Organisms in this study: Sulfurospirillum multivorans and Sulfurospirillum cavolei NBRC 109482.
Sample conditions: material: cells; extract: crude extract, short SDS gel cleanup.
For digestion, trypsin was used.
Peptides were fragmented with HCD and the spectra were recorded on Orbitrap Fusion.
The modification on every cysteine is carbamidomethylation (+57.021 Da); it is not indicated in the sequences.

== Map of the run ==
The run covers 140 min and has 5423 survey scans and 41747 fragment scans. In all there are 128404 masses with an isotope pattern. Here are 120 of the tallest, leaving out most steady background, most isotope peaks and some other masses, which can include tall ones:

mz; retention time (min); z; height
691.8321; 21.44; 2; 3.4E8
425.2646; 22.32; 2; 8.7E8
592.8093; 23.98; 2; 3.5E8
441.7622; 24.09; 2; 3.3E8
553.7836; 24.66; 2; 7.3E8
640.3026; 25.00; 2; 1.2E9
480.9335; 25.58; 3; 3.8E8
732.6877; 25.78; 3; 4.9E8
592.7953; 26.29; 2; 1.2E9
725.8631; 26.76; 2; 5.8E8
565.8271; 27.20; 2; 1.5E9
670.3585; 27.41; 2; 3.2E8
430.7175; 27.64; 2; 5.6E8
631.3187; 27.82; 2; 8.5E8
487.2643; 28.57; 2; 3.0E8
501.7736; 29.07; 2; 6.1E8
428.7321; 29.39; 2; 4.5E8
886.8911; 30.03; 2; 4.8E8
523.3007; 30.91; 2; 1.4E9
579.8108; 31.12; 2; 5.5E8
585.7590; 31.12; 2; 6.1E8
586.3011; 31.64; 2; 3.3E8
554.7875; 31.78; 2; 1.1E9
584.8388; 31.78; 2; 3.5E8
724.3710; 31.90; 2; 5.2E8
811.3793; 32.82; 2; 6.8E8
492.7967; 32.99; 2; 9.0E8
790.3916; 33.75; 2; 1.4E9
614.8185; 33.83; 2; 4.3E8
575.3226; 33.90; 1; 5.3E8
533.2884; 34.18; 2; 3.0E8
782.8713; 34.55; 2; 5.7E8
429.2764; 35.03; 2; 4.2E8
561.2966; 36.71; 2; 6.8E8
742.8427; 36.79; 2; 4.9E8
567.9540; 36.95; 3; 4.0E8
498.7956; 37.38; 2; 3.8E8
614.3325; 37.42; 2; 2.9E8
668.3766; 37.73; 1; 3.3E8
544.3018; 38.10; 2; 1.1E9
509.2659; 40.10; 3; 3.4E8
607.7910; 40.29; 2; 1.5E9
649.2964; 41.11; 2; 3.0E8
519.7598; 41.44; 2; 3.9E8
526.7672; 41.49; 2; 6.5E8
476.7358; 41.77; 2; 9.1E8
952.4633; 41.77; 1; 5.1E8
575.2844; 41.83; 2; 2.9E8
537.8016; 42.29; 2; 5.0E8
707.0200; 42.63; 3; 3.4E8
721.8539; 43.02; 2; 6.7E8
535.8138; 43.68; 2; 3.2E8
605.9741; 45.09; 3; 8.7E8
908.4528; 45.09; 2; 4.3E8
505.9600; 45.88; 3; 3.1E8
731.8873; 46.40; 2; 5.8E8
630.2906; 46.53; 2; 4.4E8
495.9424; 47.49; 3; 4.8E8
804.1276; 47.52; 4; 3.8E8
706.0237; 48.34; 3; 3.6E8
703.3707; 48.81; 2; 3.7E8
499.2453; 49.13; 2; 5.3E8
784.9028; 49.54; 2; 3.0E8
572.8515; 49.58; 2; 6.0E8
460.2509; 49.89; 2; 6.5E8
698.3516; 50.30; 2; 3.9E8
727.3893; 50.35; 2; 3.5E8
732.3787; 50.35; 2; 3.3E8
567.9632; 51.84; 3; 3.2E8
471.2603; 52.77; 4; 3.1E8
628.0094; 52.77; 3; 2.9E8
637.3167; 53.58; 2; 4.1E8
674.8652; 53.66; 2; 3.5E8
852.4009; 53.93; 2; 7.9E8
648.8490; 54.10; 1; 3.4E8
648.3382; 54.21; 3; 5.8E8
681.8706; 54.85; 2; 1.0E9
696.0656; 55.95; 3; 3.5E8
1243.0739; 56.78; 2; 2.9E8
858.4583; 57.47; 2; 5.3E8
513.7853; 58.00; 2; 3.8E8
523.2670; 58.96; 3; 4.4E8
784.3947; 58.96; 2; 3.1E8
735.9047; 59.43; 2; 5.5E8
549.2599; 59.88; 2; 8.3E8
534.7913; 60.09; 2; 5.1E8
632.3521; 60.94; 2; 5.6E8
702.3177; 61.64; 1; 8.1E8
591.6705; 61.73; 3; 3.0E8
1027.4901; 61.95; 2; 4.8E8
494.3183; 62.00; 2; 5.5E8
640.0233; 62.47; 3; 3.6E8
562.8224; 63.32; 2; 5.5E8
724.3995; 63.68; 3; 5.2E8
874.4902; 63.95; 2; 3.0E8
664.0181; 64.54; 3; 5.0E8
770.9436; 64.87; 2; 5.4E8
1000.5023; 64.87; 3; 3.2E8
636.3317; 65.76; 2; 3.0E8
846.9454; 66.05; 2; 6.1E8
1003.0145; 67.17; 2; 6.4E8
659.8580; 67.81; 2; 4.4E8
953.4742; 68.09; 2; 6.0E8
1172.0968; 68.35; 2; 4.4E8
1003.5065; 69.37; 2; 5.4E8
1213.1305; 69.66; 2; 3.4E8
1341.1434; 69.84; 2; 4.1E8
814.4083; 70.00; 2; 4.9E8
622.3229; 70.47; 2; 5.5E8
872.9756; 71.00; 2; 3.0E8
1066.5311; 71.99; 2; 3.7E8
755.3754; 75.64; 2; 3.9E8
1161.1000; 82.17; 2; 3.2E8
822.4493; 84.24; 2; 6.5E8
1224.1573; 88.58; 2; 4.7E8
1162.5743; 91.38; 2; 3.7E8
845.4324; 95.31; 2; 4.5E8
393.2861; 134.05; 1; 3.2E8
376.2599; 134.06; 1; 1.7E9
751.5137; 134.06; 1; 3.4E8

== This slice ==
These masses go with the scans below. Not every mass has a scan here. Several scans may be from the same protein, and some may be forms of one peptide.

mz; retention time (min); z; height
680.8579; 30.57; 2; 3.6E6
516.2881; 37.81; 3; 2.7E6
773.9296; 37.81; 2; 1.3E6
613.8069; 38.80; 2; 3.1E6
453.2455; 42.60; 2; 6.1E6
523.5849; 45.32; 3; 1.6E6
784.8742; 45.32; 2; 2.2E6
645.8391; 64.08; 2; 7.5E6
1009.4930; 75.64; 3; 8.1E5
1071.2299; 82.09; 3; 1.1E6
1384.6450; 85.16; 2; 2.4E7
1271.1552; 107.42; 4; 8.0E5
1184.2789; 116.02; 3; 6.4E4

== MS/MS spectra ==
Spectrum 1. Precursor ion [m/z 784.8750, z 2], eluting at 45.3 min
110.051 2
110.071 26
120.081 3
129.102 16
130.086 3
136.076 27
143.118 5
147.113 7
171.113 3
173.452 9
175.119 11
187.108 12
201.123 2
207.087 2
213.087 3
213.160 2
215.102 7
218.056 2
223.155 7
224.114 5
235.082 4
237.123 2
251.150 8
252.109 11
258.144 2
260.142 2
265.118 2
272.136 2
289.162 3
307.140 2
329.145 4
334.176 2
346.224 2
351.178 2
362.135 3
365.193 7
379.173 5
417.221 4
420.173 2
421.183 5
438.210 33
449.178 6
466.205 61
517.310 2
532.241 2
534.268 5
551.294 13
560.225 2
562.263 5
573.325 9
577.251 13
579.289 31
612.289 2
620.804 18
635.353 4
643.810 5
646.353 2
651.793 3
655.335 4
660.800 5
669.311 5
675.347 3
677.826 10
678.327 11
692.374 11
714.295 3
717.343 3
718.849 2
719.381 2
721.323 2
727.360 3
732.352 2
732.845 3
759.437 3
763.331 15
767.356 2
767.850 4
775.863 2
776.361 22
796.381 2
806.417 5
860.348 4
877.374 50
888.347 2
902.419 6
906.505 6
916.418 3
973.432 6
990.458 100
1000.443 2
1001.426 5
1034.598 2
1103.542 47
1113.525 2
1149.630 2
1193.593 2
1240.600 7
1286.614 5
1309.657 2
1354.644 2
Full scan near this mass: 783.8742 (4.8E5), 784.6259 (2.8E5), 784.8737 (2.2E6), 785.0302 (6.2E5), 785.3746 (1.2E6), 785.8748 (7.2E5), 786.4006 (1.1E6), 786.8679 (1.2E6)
Fragment ions: {"175.119": "y1", "289.162": "y2", "417.221": "y3", "577.251": "y4", "763.331": "y5", "877.374": "y6", "990.458": "y7", "1103.542": "y8", "1240.600": "y9", "620.804": "y9 2+", "1354.644": "y10", "677.826": "y10 2+", "727.360": "y11 2+", "215.102": "b2", "329.145": "b3", "466.205": "b4", "579.289": "b5", "692.374": "b6", "806.417": "b7", "272.136": "y2-NH3", "560.225": "y4-NH3", "860.348": "y6-NH3", "973.432": "y7-NH3", "612.289": "y9-NH3 2+", "669.311": "y10-NH3 2+", "718.849": "y11-NH3 2+", "449.178": "b4-NH3", "562.263": "b5-NH3", "675.347": "b6-NH3", "187.108": "a2", "438.210": "a4", "551.294": "a5", "775.863": "prec-H2O 2+", "776.361": "prec-NH3 2+", "223.155": "internal HI-CO", "224.114": "internal NH-CO", "251.150": "internal HI", "252.109": "internal NH", "351.178": "internal VNH", "365.193": "internal NHI", "110.071": "immonium H", "678.327": "y10 2+ 13C"}
Likeliest peptide: DVNHIINWCQNR (secure)

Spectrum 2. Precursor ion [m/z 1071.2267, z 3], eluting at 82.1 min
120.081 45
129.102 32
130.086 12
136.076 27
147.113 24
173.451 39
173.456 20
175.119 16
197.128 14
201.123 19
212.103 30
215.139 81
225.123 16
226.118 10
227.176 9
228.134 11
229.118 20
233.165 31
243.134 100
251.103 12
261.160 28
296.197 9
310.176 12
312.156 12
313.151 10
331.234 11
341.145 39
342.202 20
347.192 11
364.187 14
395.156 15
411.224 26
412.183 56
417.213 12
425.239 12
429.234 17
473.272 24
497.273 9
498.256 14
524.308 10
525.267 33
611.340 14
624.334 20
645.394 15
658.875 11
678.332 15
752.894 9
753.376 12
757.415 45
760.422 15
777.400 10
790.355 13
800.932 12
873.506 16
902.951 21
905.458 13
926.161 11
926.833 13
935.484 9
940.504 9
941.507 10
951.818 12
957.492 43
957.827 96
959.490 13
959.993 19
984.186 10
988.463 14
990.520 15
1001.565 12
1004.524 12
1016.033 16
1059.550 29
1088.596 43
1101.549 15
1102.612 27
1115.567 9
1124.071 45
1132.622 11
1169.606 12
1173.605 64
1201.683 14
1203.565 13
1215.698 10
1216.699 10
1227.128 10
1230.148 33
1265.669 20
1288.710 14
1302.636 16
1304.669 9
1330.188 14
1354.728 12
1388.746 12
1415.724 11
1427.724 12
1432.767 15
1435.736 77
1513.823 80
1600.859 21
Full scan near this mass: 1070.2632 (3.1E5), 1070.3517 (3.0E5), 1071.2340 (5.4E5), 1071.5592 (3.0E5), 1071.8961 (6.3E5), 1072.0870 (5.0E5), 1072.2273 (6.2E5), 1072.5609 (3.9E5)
Fragment ions: {"147.113": "y1", "347.192": "y3", "678.332": "y6", "777.400": "y7", "905.458": "y8", "1004.524": "y9", "1132.622": "y10", "1304.669": "y12", "902.951": "y17 2+", "959.490": "y18 2+", "1016.033": "y19 2+", "1059.550": "y20 2+", "1124.071": "y21 2+", "1173.605": "y22 2+", "1230.148": "y23 2+", "1265.669": "y24 2+", "1330.188": "y25 2+", "1435.736": "y27 2+", "957.492": "y27 3+", "990.520": "y28 3+", "243.134": "b2", "342.202": "b3", "753.376": "b7", "129.102": "y1-H2O", "130.086": "y1-NH3", "1115.567": "y21-NH3 2+", "225.123": "b2-H2O", "215.139": "a2", "341.145": "internal PNE", "412.183": "internal PNEA", "429.234": "internal IVES", "525.267": "internal PNEAI", "624.334": "internal PNEAIV", "957.827": "y27 3+ 13C", "959.993": "y18 2+ 13C"}
Likeliest peptide: EIVPNEAIVESILSANLDGDKVQVTTEAEK (secure)

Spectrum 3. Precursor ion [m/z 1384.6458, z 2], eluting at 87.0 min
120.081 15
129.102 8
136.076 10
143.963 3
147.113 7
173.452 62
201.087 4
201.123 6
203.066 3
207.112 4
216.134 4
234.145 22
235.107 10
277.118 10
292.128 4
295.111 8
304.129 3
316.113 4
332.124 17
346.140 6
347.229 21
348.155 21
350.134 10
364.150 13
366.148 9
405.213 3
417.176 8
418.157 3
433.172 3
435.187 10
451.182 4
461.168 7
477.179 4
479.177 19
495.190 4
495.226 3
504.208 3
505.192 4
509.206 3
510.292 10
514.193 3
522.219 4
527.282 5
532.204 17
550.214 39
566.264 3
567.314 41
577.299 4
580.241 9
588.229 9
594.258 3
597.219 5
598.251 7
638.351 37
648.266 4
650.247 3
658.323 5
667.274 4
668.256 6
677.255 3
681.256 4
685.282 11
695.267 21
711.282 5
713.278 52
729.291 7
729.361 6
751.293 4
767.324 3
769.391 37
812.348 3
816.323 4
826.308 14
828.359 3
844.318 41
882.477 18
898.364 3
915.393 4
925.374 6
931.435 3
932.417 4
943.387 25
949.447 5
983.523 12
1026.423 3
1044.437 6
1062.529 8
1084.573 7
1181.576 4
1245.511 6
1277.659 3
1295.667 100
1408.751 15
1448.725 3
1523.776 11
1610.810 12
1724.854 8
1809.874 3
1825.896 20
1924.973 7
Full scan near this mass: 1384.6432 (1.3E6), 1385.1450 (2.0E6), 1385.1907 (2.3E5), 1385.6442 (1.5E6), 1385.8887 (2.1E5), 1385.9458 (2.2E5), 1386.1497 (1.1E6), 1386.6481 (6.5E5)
Fragment ions: no assignments
Likeliest peptide: not identified

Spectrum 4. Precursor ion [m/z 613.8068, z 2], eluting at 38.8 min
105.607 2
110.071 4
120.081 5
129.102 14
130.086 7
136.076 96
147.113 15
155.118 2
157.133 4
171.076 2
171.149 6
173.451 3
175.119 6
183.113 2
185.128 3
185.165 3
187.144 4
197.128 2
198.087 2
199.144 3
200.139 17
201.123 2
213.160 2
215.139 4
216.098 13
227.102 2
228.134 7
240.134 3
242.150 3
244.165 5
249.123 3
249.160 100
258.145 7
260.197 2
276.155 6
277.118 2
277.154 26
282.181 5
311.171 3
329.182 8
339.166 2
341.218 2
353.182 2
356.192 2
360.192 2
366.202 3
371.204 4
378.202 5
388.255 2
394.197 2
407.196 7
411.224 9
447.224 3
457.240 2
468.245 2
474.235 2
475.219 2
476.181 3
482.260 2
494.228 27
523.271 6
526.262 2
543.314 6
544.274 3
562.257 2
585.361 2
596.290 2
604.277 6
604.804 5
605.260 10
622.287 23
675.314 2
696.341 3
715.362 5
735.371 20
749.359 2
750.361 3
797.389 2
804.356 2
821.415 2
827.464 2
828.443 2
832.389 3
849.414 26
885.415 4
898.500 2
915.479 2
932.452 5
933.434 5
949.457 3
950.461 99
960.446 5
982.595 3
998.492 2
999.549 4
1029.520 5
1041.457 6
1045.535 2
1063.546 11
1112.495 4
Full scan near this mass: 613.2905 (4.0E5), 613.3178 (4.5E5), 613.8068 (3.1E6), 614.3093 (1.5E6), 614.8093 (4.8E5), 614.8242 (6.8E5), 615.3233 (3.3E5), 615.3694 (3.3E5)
Fragment ions: {"147.113": "y1", "276.155": "y2", "407.196": "y3", "494.228": "y4", "622.287": "y5", "735.371": "y6", "849.414": "y7", "950.461": "y8", "1063.546": "y9", "277.154": "b2", "378.202": "b3", "129.102": "y1-H2O", "130.086": "y1-NH3", "258.145": "y2-H2O", "604.277": "y5-H2O", "605.260": "y5-NH3", "832.389": "y7-NH3", "932.452": "y8-H2O", "1045.535": "y9-H2O", "523.271": "y9-H2O 2+", "360.192": "b3-H2O", "474.235": "b4-H2O", "475.219": "b4-NH3", "249.160": "a2", "604.804": "prec-H2O 2+", "187.144": "internal LT-CO", "197.128": "internal LT-H2O", "198.087": "internal TN-H2O", "200.139": "internal NI-CO", "215.139": "internal LT", "216.098": "internal TN", "228.134": "internal NI", "242.150": "internal IQ", "311.171": "internal LTN-H2O", "329.182": "internal LTN", "356.192": "internal NIQ", "457.240": "internal TNIQ", "476.181": "internal QSME", "136.076": "immonium Y"}
Likeliest peptide: YLTNIQSMEK (secure)

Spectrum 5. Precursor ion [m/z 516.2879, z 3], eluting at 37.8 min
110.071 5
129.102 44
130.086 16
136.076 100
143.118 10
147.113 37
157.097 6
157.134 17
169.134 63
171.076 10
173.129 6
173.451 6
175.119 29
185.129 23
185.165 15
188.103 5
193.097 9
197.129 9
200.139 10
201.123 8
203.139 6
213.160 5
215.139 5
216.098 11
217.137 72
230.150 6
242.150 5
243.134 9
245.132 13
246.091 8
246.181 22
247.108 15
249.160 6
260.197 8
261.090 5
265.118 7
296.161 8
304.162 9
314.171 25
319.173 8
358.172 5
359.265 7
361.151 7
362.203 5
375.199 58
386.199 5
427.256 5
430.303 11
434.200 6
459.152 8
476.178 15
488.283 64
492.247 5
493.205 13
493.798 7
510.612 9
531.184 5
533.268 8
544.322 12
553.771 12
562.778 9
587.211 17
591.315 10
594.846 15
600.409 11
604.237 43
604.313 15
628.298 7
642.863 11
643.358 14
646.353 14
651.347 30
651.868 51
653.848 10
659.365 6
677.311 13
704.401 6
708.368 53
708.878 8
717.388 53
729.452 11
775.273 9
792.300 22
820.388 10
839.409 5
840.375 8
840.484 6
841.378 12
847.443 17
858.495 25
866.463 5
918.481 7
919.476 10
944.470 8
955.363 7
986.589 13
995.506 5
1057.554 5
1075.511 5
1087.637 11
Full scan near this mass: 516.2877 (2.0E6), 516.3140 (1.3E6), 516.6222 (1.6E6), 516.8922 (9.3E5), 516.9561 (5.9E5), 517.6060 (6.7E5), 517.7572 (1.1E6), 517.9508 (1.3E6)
Fragment ions: {"147.113": "y1", "246.181": "y2", "359.265": "y3", "430.303": "y4", "600.409": "y6", "729.452": "y7", "858.495": "y8", "986.589": "y9", "493.798": "y9 2+", "1087.637": "y10", "544.322": "y10 2+", "594.846": "y11 2+", "651.868": "y12 2+", "717.388": "y13 2+", "245.132": "b2", "651.347": "b12 2+", "129.102": "y1-H2O", "130.086": "y1-NH3", "840.484": "y8-H2O", "642.863": "y12-H2O 2+", "643.358": "y12-NH3 2+", "708.878": "y13-NH3 2+", "217.137": "a2", "510.612": "prec-NH3 3+", "242.150": "internal GIA"}
Likeliest peptide: IMNTTKEEGIALVK (secure)

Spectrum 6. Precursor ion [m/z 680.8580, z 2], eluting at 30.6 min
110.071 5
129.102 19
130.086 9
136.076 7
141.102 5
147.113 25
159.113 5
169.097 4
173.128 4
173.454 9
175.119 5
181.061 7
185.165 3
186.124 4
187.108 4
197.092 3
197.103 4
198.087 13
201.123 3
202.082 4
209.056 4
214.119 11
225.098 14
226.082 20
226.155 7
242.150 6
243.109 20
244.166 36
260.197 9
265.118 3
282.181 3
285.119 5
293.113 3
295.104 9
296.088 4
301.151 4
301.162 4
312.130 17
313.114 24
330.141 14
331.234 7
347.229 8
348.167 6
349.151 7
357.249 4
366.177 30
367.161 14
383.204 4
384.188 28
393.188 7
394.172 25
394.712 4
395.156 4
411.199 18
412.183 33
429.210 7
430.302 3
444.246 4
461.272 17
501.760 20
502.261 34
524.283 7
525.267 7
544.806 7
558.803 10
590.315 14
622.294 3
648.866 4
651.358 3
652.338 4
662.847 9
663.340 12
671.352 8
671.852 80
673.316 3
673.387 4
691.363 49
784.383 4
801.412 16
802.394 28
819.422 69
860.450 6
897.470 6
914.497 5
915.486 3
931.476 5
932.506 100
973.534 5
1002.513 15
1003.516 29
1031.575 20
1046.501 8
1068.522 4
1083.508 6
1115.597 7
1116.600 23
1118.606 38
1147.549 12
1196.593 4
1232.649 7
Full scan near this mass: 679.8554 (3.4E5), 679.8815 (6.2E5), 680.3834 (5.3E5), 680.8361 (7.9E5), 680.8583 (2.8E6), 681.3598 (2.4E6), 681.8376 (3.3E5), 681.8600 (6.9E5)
Fragment ions: {"147.113": "y1", "260.197": "y2", "347.229": "y3", "461.272": "y4", "590.315": "y5", "691.363": "y6", "819.422": "y7", "932.506": "y8", "1031.575": "y9", "1118.606": "y10", "1232.649": "y11", "243.109": "b2", "330.141": "b3", "429.210": "b4", "129.102": "y1-H2O", "130.086": "y1-NH3", "444.246": "y4-NH3", "801.412": "y7-H2O", "802.394": "y7-NH3", "914.497": "y8-H2O", "915.486": "y8-NH3", "225.098": "b2-H2O", "226.082": "b2-NH3", "312.130": "b3-H2O", "313.114": "b3-NH3", "411.199": "b4-H2O", "412.183": "b4-NH3", "524.283": "b5-H2O", "525.267": "b5-NH3", "652.338": "b6-H2O", "1083.508": "b10-H2O", "1196.593": "b11-H2O", "671.852": "prec-H2O 2+", "159.113": "internal SV-CO", "169.097": "internal SV-H2O", "173.128": "internal SL-CO", "187.108": "internal SV", "201.123": "internal SL", "202.082": "internal NS", "242.150": "internal IQ", "301.151": "internal NSV"}
Likeliest peptide: QNSVIQTENSLK (secure)
Likely interfering peptide: VNTDEEQDVAIK/2 at m/z 680.83, with b2 214.119, y3 331.234, y4 430.302, y6 673.387, y8 931.476, y9 1046.501, y10 1147.549

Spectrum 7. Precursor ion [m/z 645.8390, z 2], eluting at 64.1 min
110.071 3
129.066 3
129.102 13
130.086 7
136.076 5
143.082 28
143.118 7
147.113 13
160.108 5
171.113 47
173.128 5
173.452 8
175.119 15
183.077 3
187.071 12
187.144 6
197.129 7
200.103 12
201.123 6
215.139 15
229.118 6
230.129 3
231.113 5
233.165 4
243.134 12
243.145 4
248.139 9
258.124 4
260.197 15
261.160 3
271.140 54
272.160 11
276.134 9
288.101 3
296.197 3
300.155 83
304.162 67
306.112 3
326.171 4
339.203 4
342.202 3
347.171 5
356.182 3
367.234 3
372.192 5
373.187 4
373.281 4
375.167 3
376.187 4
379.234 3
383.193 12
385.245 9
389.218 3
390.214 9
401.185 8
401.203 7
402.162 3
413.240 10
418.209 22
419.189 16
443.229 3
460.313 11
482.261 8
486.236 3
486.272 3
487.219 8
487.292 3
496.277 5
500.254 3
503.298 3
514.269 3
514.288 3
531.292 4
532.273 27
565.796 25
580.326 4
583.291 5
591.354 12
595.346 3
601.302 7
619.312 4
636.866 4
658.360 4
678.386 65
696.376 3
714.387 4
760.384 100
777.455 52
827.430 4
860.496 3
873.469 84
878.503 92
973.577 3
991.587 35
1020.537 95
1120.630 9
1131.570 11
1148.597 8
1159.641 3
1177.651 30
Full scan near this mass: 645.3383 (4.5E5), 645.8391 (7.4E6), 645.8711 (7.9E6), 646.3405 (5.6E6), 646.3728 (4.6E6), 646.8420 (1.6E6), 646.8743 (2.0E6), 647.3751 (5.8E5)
Fragment ions: {"175.119": "y1", "304.162": "y2", "419.189": "y3", "532.273": "y4", "760.384": "y6", "873.469": "y7", "1020.537": "y8", "1148.597": "y9", "143.082": "b2", "271.140": "b3", "418.209": "b4", "531.292": "b5", "402.162": "y3-NH3", "1131.570": "y9-NH3", "565.796": "y9-H2O 2+", "401.185": "b4-NH3", "514.269": "b5-NH3", "243.145": "a3", "390.214": "a4", "503.298": "a5", "200.103": "internal AQ", "201.123": "internal ID-CO", "229.118": "internal ID", "233.165": "internal FI-CO", "248.139": "internal QF-CO", "261.160": "internal FI", "276.134": "internal QF", "342.202": "internal IDI", "347.171": "internal AQF", "376.187": "internal FID", "389.218": "internal QFI"}
Likeliest peptide: AAQFIDILDER (secure)
Likely interfering peptide: LGELTVSMSIIK/2 at m/z 645.87, with y1 147.113, b2 171.113, y2 260.197, b3 300.155, y3 373.281, b4 413.240, y4 460.313, b5 514.288, y5 591.354, y6 678.386, y7 777.455, y8 878.503, y9 991.587, y10 1120.630, y11 1177.651

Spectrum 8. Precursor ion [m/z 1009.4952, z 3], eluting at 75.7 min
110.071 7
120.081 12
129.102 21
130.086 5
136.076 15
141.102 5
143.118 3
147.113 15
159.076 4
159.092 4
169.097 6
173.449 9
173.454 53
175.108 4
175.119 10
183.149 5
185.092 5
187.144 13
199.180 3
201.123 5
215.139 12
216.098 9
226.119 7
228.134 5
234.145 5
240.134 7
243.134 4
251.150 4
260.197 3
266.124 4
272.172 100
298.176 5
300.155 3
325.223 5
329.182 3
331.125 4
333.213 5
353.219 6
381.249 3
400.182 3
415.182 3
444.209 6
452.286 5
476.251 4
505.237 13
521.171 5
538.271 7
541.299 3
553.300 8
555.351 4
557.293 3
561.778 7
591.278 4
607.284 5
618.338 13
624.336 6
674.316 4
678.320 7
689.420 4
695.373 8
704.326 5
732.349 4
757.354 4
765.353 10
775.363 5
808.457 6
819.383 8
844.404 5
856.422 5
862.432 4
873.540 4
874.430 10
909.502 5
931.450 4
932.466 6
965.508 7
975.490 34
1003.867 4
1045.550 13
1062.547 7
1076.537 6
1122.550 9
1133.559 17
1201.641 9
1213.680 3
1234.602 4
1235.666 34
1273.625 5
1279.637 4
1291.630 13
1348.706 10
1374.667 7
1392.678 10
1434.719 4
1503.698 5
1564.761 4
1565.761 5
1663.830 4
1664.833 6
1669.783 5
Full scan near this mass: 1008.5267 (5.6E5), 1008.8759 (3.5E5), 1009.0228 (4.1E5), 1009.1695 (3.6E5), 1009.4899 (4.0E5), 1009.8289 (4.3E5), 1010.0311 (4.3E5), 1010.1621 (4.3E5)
Fragment ions: {"175.119": "y1", "272.172": "y2", "607.284": "y5", "678.320": "y6", "765.353": "y7", "975.490": "y9", "1076.537": "y10", "1133.559": "y11", "1234.602": "y12", "1291.630": "y13", "1392.678": "y14", "1663.830": "y17", "215.139": "b2", "329.182": "b4", "476.251": "b5", "591.278": "b6", "1062.547": "b11", "1273.625": "y13-H2O", "1374.667": "y14-H2O", "674.316": "b7-H2O", "775.363": "b8-H2O", "874.430": "b9-H2O", "931.450": "b10-H2O", "1503.698": "b16-H2O", "187.144": "a2", "216.098": "internal GSA", "228.134": "internal LGG", "298.176": "internal PLS", "300.155": "internal GLE", "331.125": "internal DGSA", "415.182": "internal GLED", "120.081": "immonium F", "136.076": "immonium Y", "1664.833": "y17 13C"}
Likeliest peptide: TLGGFDTTVGLEDGSAITGTGTPLSAGYDPR (secure)

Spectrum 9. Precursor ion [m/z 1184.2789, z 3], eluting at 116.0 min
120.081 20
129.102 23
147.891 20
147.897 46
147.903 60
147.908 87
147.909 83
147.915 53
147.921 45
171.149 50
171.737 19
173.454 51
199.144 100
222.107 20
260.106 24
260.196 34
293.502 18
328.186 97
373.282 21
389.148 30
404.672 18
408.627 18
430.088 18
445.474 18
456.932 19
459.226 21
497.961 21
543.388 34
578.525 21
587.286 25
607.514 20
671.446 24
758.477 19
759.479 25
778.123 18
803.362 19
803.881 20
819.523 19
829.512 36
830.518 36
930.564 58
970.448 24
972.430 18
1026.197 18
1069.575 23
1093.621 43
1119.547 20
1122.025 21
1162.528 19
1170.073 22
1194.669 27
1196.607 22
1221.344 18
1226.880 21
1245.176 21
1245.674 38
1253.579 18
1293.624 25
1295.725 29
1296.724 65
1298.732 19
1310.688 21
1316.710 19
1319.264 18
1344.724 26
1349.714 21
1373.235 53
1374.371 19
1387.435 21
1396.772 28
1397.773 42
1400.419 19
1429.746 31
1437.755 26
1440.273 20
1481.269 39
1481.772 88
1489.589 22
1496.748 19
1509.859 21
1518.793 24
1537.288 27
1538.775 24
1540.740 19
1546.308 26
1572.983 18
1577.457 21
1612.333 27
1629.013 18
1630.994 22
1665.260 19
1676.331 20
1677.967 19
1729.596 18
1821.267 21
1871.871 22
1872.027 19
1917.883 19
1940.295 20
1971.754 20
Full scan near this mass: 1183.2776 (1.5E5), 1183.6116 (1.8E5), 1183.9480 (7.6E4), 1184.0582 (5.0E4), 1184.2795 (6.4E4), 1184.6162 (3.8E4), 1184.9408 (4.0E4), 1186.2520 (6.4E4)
Fragment ions: no assignments
Likeliest peptide: not identified
Part of the spectrum fits: VVEMQSEGGAAGTVHGSLQAGALTTTYTASQGLLLK/3 at m/z 1182.94, with b2 199.144, y2 260.196, b3 328.186, y3 373.282, b4 459.226, y5 543.388, b5 587.286, y6 671.446, y7 758.477, b7 803.362, y8 829.512, y9 930.564, y10 1093.621, y11 1194.669, y12 1295.725, y13 1396.772, y14 1509.859

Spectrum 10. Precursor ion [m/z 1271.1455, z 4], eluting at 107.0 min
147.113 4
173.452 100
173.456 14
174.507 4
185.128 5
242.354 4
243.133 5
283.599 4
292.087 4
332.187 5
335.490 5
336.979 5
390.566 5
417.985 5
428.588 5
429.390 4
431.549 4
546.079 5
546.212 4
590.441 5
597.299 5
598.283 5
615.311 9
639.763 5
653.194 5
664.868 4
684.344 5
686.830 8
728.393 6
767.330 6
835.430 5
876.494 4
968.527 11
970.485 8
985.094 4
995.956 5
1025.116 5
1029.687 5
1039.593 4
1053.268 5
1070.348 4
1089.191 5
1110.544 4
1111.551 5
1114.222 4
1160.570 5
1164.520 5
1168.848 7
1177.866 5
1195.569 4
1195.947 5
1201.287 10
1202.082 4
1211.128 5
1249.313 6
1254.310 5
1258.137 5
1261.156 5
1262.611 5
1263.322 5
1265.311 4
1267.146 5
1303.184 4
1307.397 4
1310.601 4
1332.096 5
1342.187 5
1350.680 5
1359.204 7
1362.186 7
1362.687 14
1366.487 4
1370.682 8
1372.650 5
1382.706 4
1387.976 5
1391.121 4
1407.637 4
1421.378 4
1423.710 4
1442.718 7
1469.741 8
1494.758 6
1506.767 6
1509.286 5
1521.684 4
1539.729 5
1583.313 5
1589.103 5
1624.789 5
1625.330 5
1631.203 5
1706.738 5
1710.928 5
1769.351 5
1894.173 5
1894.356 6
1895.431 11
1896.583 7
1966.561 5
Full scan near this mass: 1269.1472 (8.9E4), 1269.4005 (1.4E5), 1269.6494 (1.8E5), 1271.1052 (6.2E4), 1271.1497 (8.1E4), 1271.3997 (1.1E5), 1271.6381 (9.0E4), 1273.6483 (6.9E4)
Fragment ions: no assignments
Likeliest peptide: unidentified

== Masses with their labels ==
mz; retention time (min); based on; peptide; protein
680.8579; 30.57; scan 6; QNSVIQTENSLK; Methyl-accepting chemotaxis protein (A0AA86AMF3)
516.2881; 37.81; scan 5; IMNTTKEEGIALVK; Methyl-accepting chemotaxis protein (A0AA86AMF3)
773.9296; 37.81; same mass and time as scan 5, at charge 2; IMNTTKEEGIALVK; Methyl-accepting chemotaxis protein (A0AA86AMF3)
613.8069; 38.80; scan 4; YLTNIQSMEK; Methyl-accepting chemotaxis protein (A0AA86AMF3)
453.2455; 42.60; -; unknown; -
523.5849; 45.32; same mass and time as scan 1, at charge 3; DVNHIINWCQNR; Methyltransferase (A0AA86E3S2)
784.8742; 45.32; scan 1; DVNHIINWCQNR; Methyltransferase (A0AA86E3S2)
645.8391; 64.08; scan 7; AAQFIDILDER; Methyltransferase (A0AA86E3S2)
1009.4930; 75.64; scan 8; TLGGFDTTVGLEDGSAITGTGTPLSAGYDPR; Methyl-accepting chemotaxis protein (A0AA86AMF3)
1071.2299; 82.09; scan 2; EIVPNEAIVESILSANLDGDKVQVTTEAEK; Methyltransferase (A0AA86E3S2)
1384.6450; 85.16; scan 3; unknown; -
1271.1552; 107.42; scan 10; unknown; -
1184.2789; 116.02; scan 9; unknown; -

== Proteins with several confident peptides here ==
- Scans 1, 2 and 7: 3 peptides of Methyltransferase (SMUL_2891, A0AA86E3S2). These scans cover residues 26-37, 174-184 and 218-247 of its 255 residues.
- Scans 4, 5, 6 and 8: 4 peptides of Methyl-accepting chemotaxis protein (SMUL_1026, A0AA86AMF3). These scans cover residues 32-43, 70-79, 92-122 and 382-395 of its 626 residues.